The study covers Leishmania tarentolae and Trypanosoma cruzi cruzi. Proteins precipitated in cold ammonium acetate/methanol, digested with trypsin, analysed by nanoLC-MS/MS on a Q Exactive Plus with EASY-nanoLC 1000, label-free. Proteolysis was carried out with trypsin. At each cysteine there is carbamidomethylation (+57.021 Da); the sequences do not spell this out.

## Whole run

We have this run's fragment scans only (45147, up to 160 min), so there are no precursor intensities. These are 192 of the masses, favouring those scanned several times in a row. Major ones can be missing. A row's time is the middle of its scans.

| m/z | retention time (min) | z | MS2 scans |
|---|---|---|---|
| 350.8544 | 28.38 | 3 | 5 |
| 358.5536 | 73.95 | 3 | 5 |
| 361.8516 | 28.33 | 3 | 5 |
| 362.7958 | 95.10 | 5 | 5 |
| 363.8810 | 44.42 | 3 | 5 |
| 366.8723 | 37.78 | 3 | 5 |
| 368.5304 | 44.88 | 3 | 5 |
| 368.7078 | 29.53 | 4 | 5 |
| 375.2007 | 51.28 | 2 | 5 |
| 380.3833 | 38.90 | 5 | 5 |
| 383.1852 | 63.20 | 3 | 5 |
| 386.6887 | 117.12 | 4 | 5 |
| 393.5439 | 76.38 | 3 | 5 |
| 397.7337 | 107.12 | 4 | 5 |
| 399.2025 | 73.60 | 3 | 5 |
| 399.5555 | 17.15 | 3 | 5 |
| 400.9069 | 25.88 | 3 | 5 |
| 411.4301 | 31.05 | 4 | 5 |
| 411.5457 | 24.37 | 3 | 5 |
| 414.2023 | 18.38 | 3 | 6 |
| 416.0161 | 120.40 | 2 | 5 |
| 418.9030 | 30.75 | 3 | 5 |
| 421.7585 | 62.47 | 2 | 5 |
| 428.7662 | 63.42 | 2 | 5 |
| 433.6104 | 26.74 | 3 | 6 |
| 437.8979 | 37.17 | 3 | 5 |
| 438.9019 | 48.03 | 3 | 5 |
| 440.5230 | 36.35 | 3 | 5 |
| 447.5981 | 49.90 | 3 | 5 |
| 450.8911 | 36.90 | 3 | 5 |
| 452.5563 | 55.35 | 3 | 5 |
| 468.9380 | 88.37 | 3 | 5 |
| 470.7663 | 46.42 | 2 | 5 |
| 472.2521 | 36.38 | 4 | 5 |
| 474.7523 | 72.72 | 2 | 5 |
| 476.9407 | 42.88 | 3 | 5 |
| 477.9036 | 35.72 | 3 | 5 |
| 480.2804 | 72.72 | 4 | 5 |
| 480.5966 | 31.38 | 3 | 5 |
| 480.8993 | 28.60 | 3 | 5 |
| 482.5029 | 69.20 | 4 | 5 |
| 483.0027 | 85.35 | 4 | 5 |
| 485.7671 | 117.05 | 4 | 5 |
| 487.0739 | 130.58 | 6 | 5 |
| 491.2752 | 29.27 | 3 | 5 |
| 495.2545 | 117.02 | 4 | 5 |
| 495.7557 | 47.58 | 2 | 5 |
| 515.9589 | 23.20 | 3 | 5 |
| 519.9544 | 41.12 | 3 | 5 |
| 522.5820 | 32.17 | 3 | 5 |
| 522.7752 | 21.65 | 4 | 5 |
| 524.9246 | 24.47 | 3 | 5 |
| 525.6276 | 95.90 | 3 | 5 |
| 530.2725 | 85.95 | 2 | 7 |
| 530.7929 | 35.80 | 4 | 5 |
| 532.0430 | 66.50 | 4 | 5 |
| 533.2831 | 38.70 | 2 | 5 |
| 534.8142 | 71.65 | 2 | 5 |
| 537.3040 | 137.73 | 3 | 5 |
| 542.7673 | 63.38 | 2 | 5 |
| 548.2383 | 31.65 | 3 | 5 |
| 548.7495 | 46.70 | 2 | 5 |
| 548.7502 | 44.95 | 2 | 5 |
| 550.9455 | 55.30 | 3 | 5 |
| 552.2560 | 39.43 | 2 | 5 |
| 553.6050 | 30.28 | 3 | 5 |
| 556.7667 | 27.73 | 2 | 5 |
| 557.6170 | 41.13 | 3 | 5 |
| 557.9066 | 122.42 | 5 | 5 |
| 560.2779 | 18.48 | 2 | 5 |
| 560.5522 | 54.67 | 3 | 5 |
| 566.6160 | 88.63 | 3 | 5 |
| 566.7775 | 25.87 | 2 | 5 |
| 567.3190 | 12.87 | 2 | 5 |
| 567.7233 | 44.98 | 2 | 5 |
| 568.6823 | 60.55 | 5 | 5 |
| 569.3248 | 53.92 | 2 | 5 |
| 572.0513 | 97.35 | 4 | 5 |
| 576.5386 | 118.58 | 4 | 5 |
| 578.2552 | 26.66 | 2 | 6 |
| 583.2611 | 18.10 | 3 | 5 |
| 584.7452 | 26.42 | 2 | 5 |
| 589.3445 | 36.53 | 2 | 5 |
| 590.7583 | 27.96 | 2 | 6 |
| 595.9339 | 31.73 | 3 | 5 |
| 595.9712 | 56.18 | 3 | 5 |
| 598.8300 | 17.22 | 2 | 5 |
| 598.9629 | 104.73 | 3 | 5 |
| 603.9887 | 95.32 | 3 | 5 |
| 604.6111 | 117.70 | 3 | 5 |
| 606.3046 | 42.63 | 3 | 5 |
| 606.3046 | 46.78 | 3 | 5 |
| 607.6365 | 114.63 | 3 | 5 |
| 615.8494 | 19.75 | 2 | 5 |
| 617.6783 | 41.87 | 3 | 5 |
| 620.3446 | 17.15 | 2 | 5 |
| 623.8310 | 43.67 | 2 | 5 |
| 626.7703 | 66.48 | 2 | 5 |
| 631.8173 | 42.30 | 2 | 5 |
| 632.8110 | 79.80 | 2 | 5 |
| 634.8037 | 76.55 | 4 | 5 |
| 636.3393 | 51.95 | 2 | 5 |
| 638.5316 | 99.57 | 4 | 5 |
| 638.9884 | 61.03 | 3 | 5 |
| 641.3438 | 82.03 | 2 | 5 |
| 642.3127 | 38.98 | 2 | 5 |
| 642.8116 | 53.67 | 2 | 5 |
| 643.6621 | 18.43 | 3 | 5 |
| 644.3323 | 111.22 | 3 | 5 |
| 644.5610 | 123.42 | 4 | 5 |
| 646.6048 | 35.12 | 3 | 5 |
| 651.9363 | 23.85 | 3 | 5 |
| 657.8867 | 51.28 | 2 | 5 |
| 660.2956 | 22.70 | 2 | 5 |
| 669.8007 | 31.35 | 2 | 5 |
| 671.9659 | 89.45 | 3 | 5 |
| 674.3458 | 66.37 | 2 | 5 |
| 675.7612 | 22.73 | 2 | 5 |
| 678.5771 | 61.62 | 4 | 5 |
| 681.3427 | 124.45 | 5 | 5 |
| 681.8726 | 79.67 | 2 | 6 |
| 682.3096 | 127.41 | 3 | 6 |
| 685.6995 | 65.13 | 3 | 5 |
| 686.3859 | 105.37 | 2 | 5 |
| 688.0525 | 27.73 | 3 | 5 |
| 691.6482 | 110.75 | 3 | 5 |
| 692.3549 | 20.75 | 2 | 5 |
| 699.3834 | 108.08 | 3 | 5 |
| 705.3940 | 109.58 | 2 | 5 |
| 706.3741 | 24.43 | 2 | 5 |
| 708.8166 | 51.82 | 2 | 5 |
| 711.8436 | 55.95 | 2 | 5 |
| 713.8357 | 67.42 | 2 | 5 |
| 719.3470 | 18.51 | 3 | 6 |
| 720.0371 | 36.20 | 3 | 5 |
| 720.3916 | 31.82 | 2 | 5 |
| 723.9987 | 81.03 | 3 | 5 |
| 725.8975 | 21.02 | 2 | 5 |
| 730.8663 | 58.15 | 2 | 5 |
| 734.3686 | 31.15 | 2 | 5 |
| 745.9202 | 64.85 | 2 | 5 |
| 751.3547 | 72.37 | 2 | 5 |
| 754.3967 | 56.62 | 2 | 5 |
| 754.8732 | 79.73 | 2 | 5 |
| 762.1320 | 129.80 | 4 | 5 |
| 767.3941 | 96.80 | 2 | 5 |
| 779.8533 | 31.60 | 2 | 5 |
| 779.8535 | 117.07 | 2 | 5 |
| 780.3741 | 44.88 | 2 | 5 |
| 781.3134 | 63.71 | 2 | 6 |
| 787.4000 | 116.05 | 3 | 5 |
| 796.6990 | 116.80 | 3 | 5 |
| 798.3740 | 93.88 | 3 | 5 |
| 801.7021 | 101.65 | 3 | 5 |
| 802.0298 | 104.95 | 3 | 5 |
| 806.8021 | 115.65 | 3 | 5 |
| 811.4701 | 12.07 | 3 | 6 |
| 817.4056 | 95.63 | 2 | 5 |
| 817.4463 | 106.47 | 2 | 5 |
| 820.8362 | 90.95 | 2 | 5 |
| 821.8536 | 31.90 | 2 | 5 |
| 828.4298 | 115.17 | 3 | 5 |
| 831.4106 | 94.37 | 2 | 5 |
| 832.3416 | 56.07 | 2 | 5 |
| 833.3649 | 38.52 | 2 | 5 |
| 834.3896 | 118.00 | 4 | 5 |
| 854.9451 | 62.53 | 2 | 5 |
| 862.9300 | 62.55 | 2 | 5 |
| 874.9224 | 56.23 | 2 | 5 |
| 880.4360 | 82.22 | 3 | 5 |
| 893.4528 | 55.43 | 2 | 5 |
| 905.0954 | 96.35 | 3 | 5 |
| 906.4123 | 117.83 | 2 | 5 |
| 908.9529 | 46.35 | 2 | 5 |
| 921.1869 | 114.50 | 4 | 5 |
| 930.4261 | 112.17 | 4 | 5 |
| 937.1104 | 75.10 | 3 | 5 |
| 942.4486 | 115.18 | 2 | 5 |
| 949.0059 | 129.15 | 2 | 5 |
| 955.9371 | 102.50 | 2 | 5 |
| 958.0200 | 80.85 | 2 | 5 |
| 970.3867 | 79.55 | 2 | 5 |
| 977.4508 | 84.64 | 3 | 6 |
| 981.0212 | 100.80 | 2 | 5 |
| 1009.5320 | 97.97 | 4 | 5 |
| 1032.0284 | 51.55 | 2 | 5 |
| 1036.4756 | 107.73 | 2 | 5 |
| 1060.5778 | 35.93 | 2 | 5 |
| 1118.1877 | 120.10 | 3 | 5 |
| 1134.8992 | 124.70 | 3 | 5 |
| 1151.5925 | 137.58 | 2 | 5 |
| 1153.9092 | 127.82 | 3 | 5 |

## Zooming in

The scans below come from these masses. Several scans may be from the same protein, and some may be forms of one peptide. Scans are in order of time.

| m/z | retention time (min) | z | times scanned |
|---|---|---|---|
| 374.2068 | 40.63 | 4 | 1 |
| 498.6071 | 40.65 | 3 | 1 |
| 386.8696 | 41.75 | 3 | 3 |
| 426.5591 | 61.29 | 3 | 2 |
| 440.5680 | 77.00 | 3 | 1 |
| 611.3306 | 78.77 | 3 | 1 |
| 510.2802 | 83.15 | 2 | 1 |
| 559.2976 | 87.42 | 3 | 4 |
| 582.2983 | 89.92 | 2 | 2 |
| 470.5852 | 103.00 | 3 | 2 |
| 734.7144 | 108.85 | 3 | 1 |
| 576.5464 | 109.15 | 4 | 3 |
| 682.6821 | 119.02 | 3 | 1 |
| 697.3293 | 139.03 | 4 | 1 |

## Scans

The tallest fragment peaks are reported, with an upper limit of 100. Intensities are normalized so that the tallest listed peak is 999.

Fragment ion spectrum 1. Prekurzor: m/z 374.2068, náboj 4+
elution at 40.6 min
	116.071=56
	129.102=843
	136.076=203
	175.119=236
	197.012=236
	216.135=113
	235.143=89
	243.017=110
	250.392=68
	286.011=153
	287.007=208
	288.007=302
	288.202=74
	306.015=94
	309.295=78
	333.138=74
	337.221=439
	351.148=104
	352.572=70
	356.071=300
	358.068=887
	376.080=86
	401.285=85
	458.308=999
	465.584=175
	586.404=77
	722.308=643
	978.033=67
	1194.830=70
Peptide matches: {"VYRETGDSKGIIR": "99%"}
Annotated peaks: 175.119 [y1 +R]; 288.202 [y2 +I]; 401.285 [y3 +I]; 458.308 [y4 +G]; 586.404 [y5 +K]; 337.221 [y6^2+ +S]; 465.584 [y12^3+]; 235.143 [a2]; 136.076 [imm(Y)]

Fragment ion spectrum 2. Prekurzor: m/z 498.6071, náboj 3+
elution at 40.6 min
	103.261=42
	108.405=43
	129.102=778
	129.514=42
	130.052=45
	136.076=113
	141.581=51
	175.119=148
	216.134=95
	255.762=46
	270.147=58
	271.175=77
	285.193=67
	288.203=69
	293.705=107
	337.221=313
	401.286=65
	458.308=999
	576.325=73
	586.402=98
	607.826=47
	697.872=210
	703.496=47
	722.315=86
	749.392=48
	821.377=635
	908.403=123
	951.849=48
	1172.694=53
Same neutral mass as scan 1, at another charge and at about the same time. The peaks in common include that scan's y1, y2, y3, y4, y5 and y6^2+.
Peptide matches: {"VYRETGDSKGIIR": "99%"}
Annotated peaks: 175.119 [y1 +R]; 288.203 [y2 +I]; 401.286 [y3 +I]; 458.308 [y4 +G]; 586.402 [y5 +K]; 293.705 [y5^2+]; 337.221 [y6^2+ +S]; 697.872 [y12^2+]; 821.377 [b7]; 908.403 [b8 +S]; 271.175 [y2-NH3]; 285.193 [y5-NH3^2+]; 607.826 [y11-NH3^2+]; 216.134 [SK internal]; 136.076 [imm(Y)]

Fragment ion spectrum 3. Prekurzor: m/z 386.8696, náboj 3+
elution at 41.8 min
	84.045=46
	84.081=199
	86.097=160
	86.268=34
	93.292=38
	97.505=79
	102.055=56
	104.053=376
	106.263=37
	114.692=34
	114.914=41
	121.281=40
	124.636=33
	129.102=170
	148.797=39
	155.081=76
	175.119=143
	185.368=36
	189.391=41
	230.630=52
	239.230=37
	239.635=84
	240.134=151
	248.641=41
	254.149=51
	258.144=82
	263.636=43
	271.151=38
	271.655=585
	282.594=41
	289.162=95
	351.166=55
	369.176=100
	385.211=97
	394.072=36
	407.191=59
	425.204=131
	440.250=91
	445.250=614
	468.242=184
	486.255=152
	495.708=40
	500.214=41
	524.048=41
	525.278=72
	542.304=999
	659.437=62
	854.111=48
Peptide matches: {"EKEVMPGVNR": "99%"}
Annotated peaks: 175.119 [y1 +R]; 289.162 [y2 +N]; 445.250 [y4 +GV]; 542.304 [y5 +P]; 271.655 [y5^2+]; 258.144 [b2 +EK]; 486.255 [b4 +EV]; 271.151 [y2-H2O]; 525.278 [y5-NH3]; 240.134 [b2-H2O]; 369.176 [b3-H2O]; 468.242 [b4-H2O]; 102.055 [a1]; 155.081 [PG internal]; 254.149 [PGV internal]; 84.045 [imm(E-H2O)]; 84.081 [imm(K-NH3)]; 104.053 [imm(M)]

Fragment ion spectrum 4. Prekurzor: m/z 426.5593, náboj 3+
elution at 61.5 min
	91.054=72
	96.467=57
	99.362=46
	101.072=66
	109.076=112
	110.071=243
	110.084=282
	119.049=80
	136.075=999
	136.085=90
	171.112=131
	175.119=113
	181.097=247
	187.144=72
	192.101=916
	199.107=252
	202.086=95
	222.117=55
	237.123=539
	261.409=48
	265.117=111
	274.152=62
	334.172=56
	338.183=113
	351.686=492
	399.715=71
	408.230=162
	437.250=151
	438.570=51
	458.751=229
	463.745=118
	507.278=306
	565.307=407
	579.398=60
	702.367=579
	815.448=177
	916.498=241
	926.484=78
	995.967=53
Peptide matches: {"YTPTIHQVYR": "99%"}
Annotated peaks: 175.119 [y1 +R]; 338.183 [y2 +Y]; 437.250 [y3 +V]; 565.307 [y4 +Q]; 702.367 [y5 +H]; 351.686 [y5^2+]; 815.448 [y6 +I]; 408.230 [y6^2+]; 916.498 [y7 +T]; 458.751 [y7^2+]; 507.278 [y8^2+ +P]; 265.117 [b2 +YT]; 399.715 [y6-NH3^2+]; 237.123 [a2]; 334.172 [a3]; 171.112 [TP-CO internal]; 181.097 [TP-H2O internal]; 199.107 [TP internal]; 101.072 [imm(Q)]; 110.071 [imm(H)]; 136.075 [imm(Y)]

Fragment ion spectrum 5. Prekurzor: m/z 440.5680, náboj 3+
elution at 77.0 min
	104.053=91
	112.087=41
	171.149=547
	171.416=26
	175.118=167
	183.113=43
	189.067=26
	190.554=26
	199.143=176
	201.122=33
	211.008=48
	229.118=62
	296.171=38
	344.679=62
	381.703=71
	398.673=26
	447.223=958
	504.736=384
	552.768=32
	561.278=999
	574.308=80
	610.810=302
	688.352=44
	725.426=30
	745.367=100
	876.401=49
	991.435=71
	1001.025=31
Peptide matches: {"VVLDMGNPYRR": "99%"}
Annotated peaks: 175.118 [y1 +R]; 296.171 [y4^2+ +PYR]; 381.703 [y6^2+ +GN]; 447.223 [y7^2+ +M]; 504.736 [y8^2+ +D]; 561.278 [y9^2+ +L]; 610.810 [y10^2+ +V]; 199.143 [b2 +VV]; 574.308 [y4-NH3]; 688.352 [y5-NH3]; 344.679 [y5-NH3^2+]; 745.367 [y6-NH3]; 991.435 [y8-NH3]; 552.768 [y9-NH3^2+]; 171.149 [a2]; 189.067 [MG internal]; 201.122 [LD-CO internal]; 229.118 [LD internal]; 104.053 [imm(M)]; 112.087 [imm(R-NH3)]

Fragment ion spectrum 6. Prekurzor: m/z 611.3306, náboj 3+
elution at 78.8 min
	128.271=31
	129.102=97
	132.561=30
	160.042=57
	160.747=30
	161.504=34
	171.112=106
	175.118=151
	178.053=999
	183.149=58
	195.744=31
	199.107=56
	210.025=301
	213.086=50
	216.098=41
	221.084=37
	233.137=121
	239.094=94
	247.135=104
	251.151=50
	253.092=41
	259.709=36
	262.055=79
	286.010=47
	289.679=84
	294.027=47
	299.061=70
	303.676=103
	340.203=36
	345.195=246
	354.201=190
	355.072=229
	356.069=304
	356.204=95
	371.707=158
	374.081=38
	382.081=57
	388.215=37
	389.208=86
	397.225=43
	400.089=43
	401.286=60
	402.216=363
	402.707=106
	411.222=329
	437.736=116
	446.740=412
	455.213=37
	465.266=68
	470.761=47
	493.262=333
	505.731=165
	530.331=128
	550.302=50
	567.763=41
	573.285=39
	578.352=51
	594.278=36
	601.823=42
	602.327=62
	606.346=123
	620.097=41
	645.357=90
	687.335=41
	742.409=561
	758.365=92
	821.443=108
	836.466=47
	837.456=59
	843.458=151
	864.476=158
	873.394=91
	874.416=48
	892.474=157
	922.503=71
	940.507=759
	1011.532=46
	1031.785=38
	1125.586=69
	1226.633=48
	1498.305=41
Peptide matches: {"RAQHLTNAPTPDELLR": "99%"}
Annotated peaks: 175.118 [y1 +R]; 401.286 [y3 +LL]; 530.331 [y4 +E]; 645.357 [y5 +D]; 742.409 [y6 +P]; 371.707 [y6^2+]; 843.458 [y7 +T]; 940.507 [y8 +P]; 470.761 [y8^2+]; 1125.586 [y10 +NA]; 1226.633 [y11 +T]; 356.204 [b3 +RAQ]; 493.262 [b4 +H]; 247.135 [b4^2+]; 606.346 [b5 +L]; 303.676 [b5^2+]; 354.201 [b6^2+ +T]; 821.443 [b7 +N]; 411.222 [b7^2+]; 892.474 [b8 +A]; 446.740 [b8^2+]; 922.503 [y8-H2O]; 345.195 [b6-H2O^2+]; 402.216 [b7-H2O^2+]; 402.707 [b7-NH3^2+]; 437.736 [b8-H2O^2+]; 465.266 [a4]; 578.352 [a5]; 864.476 [a8]; 171.112 [PT-CO internal]; 199.107 [PT internal]; 213.086 [PD internal]; 216.098 [TN internal]; 251.151 [HL internal]; 455.213 [PDEL internal]

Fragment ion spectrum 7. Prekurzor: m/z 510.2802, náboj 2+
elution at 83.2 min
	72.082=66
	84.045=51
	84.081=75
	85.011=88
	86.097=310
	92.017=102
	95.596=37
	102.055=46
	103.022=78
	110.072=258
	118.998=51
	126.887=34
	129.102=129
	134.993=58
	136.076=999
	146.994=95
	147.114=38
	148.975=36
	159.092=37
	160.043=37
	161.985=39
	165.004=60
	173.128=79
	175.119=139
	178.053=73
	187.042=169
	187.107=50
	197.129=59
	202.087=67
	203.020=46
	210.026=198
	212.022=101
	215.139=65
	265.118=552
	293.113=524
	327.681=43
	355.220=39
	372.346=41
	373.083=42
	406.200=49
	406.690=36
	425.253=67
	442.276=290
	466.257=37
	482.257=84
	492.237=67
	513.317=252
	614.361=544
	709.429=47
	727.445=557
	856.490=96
Peptide matches: {"YELTAPIGR": "99%"}
Annotated peaks: 175.119 [y1 +R]; 442.276 [y4 +PIG]; 513.317 [y5 +A]; 614.361 [y6 +T]; 727.445 [y7 +L]; 856.490 [y8 +E]; 293.113 [b2 +YE]; 406.200 [b3 +L]; 425.253 [y4-NH3]; 709.429 [y7-H2O]; 355.220 [y7-H2O^2+]; 265.118 [a2]; 197.129 [LT-H2O internal]; 215.139 [LT internal]; 84.045 [imm(E-H2O)]; 86.097 [imm(L/I)]; 102.055 [imm(E)]; 136.076 [imm(Y)]

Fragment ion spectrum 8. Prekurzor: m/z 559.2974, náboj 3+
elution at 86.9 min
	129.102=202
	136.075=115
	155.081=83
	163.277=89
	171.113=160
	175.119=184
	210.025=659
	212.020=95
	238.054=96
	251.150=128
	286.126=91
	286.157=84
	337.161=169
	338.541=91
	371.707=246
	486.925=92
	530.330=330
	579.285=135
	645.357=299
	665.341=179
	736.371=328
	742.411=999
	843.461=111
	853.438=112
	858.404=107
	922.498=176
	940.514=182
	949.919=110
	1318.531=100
Compared with scan 6, the neutral mass is about 156.10 Da lighter. Shared peaks include scan 6's y1, y4, y5, y6, y6^2+, y7 and y8. Moved by the same mass: that scan's b4 to 337.161 (b3 here), b7 to 665.341 (b6 here), b8 to 736.371 (b7 here).
Peptide matches: {"AQHLTNAPTPDELLR": "99%"}
Annotated peaks: 175.119 [y1 +R]; 530.330 [y4 +ELL]; 645.357 [y5 +D]; 742.411 [y6 +P]; 371.707 [y6^2+]; 843.461 [y7 +T]; 940.514 [y8 +P]; 337.161 [b3 +AQH]; 665.341 [b6 +LTN]; 736.371 [b7 +A]; 922.498 [y8-H2O]; 251.150 [HL internal]

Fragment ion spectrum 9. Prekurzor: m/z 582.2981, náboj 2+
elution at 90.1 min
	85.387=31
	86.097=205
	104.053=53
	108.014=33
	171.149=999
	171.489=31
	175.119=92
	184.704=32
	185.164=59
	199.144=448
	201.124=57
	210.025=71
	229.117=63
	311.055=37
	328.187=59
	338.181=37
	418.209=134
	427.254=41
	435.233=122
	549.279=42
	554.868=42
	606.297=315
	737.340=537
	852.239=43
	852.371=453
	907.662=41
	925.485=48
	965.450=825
Peptide matches: {"VVLDMGNPYR": "99%"}
Annotated peaks: 175.119 [y1 +R]; 338.181 [y2 +Y]; 435.233 [y3 +P]; 549.279 [y4 +N]; 606.297 [y5 +G]; 737.340 [y6 +M]; 852.371 [y7 +D]; 965.450 [y8 +L]; 199.144 [b2 +VV]; 427.254 [b4 +LD]; 418.209 [y3-NH3]; 171.149 [a2]; 201.124 [LD-CO internal]; 229.117 [LD internal]; 328.187 [VLD internal]; 86.097 [imm(L/I)]; 104.053 [imm(M)]

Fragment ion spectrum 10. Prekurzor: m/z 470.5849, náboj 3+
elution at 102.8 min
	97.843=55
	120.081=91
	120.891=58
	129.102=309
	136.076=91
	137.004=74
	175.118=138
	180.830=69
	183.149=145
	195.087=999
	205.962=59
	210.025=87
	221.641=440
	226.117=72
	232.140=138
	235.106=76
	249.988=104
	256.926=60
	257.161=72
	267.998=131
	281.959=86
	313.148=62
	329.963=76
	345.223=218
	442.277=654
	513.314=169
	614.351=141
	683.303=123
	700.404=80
Relative to scan 7, the neutral mass is about 390.19 Da heavier. The peaks in common include that scan's y1, y4, y5 and y6. Moved by the same mass: scan 7's b2 to 683.303 (b5 here).
Peptide matches: {"DFKYELTAPIGR": "99%"}
Annotated peaks: 175.118 [y1 +R]; 232.140 [y2 +G]; 345.223 [y3 +I]; 442.277 [y4 +P]; 221.641 [y4^2+]; 513.314 [y5 +A]; 257.161 [y5^2+]; 614.351 [y6 +T]; 683.303 [b5]; 235.106 [a2]; 120.081 [imm(F)]; 136.076 [imm(Y)]

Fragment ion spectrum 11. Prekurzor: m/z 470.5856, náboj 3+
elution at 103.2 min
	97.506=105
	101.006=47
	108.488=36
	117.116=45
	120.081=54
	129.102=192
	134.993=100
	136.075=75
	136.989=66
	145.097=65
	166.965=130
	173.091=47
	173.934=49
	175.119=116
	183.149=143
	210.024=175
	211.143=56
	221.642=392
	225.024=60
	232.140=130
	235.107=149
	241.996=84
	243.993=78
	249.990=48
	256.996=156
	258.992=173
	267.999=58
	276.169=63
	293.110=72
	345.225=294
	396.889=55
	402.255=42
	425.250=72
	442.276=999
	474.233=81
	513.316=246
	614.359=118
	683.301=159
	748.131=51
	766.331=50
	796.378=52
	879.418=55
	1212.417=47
Same precursor as scan 10 and at about the same time. The peaks in common include scan 10's b5, y1, y2, y3, y4, y4^2+, y5 and y6.
Peptide matches: {"DFKYELTAPIGR": "99%"}
Annotated peaks: 175.119 [y1 +R]; 232.140 [y2 +G]; 345.225 [y3 +I]; 442.276 [y4 +P]; 221.642 [y4^2+]; 513.316 [y5 +A]; 614.359 [y6 +T]; 683.301 [b5]; 796.378 [b6 +L]; 425.250 [y4-NH3]; 879.418 [b7-H2O]; 235.107 [a2]; 145.097 [TA-CO internal]; 173.091 [TA internal]; 183.149 [PI-CO internal]; 211.143 [PI internal]; 276.169 [FK internal]; 293.110 [YE internal]; 120.081 [imm(F)]; 136.075 [imm(Y)]

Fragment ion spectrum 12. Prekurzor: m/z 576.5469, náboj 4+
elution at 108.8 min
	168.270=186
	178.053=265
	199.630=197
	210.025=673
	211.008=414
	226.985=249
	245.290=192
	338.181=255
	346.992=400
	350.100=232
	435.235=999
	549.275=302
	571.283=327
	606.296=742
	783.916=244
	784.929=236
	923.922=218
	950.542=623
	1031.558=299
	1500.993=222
Against scan 9, the neutral mass is about 1139.58 Da heavier. The peaks in common include scan 9's y2, y3, y4 and y5.
Peptide matches: {"EKEVMPGVNRVVLDMGNPYR": "90%"}
Annotated peaks: 338.181 [y2 +YR]; 435.235 [y3 +P]; 549.275 [y4 +N]; 606.296 [y5 +G]; 783.916 [b14^2+]

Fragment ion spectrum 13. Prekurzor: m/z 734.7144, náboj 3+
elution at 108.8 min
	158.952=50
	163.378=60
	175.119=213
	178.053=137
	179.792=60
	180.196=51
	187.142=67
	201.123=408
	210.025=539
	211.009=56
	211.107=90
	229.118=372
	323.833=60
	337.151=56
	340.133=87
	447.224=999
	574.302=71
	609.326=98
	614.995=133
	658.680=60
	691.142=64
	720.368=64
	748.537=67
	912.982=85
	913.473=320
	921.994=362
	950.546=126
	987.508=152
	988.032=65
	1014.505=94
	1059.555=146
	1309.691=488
Peptide matches: {"EVMPGVNRVVLDMGNPYRR": "60%"}
Annotated peaks: 175.119 [y1 +R]; 447.224 [y7^2+]; 921.994 [y16^2+]; 614.995 [y16^3+]; 987.508 [y17^2+ +M]; 658.680 [y17^3+]; 229.118 [b2 +EV]; 1309.691 [b12]; 1014.505 [b18^2+]; 912.982 [y16-H2O^2+]; 913.473 [y16-NH3^2+]; 211.107 [b2-H2O]; 201.123 [a2]

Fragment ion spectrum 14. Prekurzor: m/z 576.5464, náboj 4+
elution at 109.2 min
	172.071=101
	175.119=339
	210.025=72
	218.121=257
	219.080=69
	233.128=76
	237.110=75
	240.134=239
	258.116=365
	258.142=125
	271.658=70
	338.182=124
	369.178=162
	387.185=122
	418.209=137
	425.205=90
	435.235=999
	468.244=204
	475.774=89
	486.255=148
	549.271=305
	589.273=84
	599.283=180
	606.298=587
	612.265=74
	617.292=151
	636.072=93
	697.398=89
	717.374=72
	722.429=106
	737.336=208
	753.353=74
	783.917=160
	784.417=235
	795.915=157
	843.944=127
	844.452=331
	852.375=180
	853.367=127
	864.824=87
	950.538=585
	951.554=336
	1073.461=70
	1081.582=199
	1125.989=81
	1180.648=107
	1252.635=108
Same precursor as scan 12 and at about the same time. Recurring here: that scan's b14^2+, y2, y3, y4 and y5.
Peptide matches: {"EKEVMPGVNRVVLDMGNPYR": "99%"}
Annotated peaks: 175.119 [y1 +R]; 338.182 [y2 +Y]; 435.235 [y3 +P]; 218.121 [y3^2+]; 549.271 [y4 +N]; 606.298 [y5 +G]; 737.336 [y6 +M]; 369.178 [y6^2+]; 852.375 [y7 +D]; 717.374 [y12^2+]; 843.944 [y15^2+ +PGV]; 258.142 [b2 +EK]; 387.185 [b3 +E]; 486.255 [b4 +V]; 617.292 [b5 +M]; 783.917 [b14^2+]; 418.209 [y3-NH3]; 589.273 [y5-NH3]; 240.134 [b2-H2O]; 468.244 [b4-H2O]; 599.283 [b5-H2O]; 753.353 [b7-H2O]; 172.071 [GN internal]; 784.417 [b14^2+ 13C]

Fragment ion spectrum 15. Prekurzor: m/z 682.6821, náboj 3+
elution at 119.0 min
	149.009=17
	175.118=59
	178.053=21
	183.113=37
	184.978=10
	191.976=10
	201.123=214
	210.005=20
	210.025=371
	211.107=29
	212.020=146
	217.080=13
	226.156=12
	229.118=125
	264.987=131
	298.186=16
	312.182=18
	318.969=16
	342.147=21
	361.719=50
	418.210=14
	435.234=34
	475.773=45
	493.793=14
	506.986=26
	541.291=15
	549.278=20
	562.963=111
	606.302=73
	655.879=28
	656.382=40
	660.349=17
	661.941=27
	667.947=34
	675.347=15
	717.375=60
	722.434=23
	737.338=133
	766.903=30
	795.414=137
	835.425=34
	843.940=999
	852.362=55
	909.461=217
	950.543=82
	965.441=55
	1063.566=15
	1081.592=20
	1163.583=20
Compared with scan 14, this peptide measures about 257.13 Da lighter. Shared peaks include scan 14's y1, y3, y4, y5, y6, y7, y12^2+ and y15^2+. Shifted by that mass: scan 14's b4 to 229.118 (b2 here).
Peptide matches: {"EVMPGVNRVVLDMGNPYR": "99%"}
Annotated peaks: 175.118 [y1 +R]; 435.234 [y3 +PY]; 549.278 [y4 +N]; 606.302 [y5 +G]; 737.338 [y6 +M]; 852.362 [y7 +D]; 965.441 [y8 +L]; 1163.583 [y10 +VV]; 660.349 [y11^2+ +R]; 717.375 [y12^2+ +N]; 766.903 [y13^2+ +V]; 795.414 [y14^2+ +G]; 843.940 [y15^2+ +P]; 562.963 [y15^3+]; 909.461 [y16^2+ +M]; 229.118 [b2 +EV]; 1081.592 [b10]; 541.291 [b10^2+]; 418.210 [y3-NH3]; 835.425 [y15-NH3^2+]; 211.107 [b2-H2O]; 342.147 [b3-H2O]; 1063.566 [b10-H2O]; 201.123 [a2]

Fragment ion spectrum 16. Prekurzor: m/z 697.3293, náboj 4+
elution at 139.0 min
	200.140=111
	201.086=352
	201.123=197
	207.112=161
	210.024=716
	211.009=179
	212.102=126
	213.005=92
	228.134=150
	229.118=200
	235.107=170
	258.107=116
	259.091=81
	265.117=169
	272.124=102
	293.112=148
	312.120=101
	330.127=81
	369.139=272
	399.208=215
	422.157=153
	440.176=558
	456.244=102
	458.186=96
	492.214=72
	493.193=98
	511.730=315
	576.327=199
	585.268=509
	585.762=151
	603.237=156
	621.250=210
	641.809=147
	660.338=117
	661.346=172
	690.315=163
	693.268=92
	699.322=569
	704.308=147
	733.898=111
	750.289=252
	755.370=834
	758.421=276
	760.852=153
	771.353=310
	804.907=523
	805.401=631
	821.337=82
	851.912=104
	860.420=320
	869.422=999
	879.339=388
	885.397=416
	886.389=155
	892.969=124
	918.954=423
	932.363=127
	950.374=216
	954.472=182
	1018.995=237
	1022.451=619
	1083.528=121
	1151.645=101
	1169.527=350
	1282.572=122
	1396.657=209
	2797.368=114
Peptide matches: {"EGAEAYEEAVEVLNLFHNWGESHR": "99%"}
Annotated peaks: 399.208 [y3 +SHR]; 585.268 [y5 +GE]; 771.353 [y6 +W]; 885.397 [y7 +N]; 1022.451 [y8 +H]; 511.730 [y8^2+]; 1169.527 [y9 +F]; 641.809 [y10^2+ +L]; 1396.657 [y11 +N]; 755.370 [y12^2+ +L]; 804.907 [y13^2+ +V]; 869.422 [y14^2+ +E]; 918.954 [y15^2+ +V]; 954.472 [y16^2+ +A]; 1018.995 [y17^2+ +E]; 1083.528 [y18^2+ +E]; 258.107 [b3 +EGA]; 458.186 [b5 +EA]; 621.250 [b6 +Y]; 750.289 [b7 +E]; 879.339 [b8 +E]; 950.374 [b9 +A]; 690.315 [y11-NH3^2+]; 860.420 [y14-H2O^2+]; 369.139 [b4-H2O]; 440.176 [b5-H2O]; 603.237 [b6-H2O]; 932.363 [b9-H2O]; 200.140 [LN-CO internal]; 201.086 [AE internal]; 201.123 [VE-CO internal]; 207.112 [AY-CO internal]; 228.134 [LN internal]; 229.118 [VE internal]; 235.107 [AY internal]; 259.091 [EE internal]; 265.117 [YE-CO internal]; 272.124 [AEA internal]; 293.112 [YE internal]; 312.120 [EEA-H2O internal]; 330.127 [EEA internal]; 422.157 [YEE internal]; 456.244 [EVLN internal]; 493.193 [EAYE internal]; 805.401 [y13^2+ 13C]

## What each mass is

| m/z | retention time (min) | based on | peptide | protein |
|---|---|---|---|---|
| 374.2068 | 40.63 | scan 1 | VYRETGDSKGIIR | Uncharacterized protein (A0A2V2X490) |
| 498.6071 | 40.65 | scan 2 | VYRETGDSKGIIR | Uncharacterized protein (A0A2V2X490) |
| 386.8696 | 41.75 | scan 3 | EKEVMPGVNR | Uncharacterized protein (A0A2V2X490) |
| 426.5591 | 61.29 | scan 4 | YTPTIHQVYR | Uncharacterized protein (A0A2V2X490) |
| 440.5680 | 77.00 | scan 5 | VVLDMGNPYRR | Uncharacterized protein (A0A2V2X490) |
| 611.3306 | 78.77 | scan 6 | RAQHLTNAPTPDELLR | Uncharacterized protein (A0A2V2X490) |
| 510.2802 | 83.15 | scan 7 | YELTAPIGR | Uncharacterized protein (A0A2V2X490) |
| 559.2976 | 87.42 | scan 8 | AQHLTNAPTPDELLR | Uncharacterized protein (A0A2V2X490) |
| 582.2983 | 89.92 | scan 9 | VVLDMGNPYR | Uncharacterized protein (A0A2V2X490) |
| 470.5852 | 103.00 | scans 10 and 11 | DFKYELTAPIGR | Uncharacterized protein (A0A2V2X490) |
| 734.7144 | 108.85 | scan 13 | EVMPGVNRVVLDMGNPYRR (uncertain) | Uncharacterized protein (A0A2V2X490), if the peptide is right |
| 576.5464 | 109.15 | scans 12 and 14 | EKEVMPGVNRVVLDMGNPYR | Uncharacterized protein (A0A2V2X490) |
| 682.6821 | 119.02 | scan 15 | EVMPGVNRVVLDMGNPYR | Uncharacterized protein (A0A2V2X490) |
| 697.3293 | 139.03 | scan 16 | EGAEAYEEAVEVLNLFHNWGESHR | Uncharacterized protein (A0A2V2X490) |

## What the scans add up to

- Scans 1, 2, 3, 4, 5, 6, 7, 8, 9, 10, 11, 12, 14, 15 and 16: 12 peptides of Uncharacterized protein (C3747_28g79, A0A2V2X490, Trypanosoma cruzi). These scans cover residues 225-248, 293-305 and 338-396 of its 423 residues. Scan 13 may belong here too.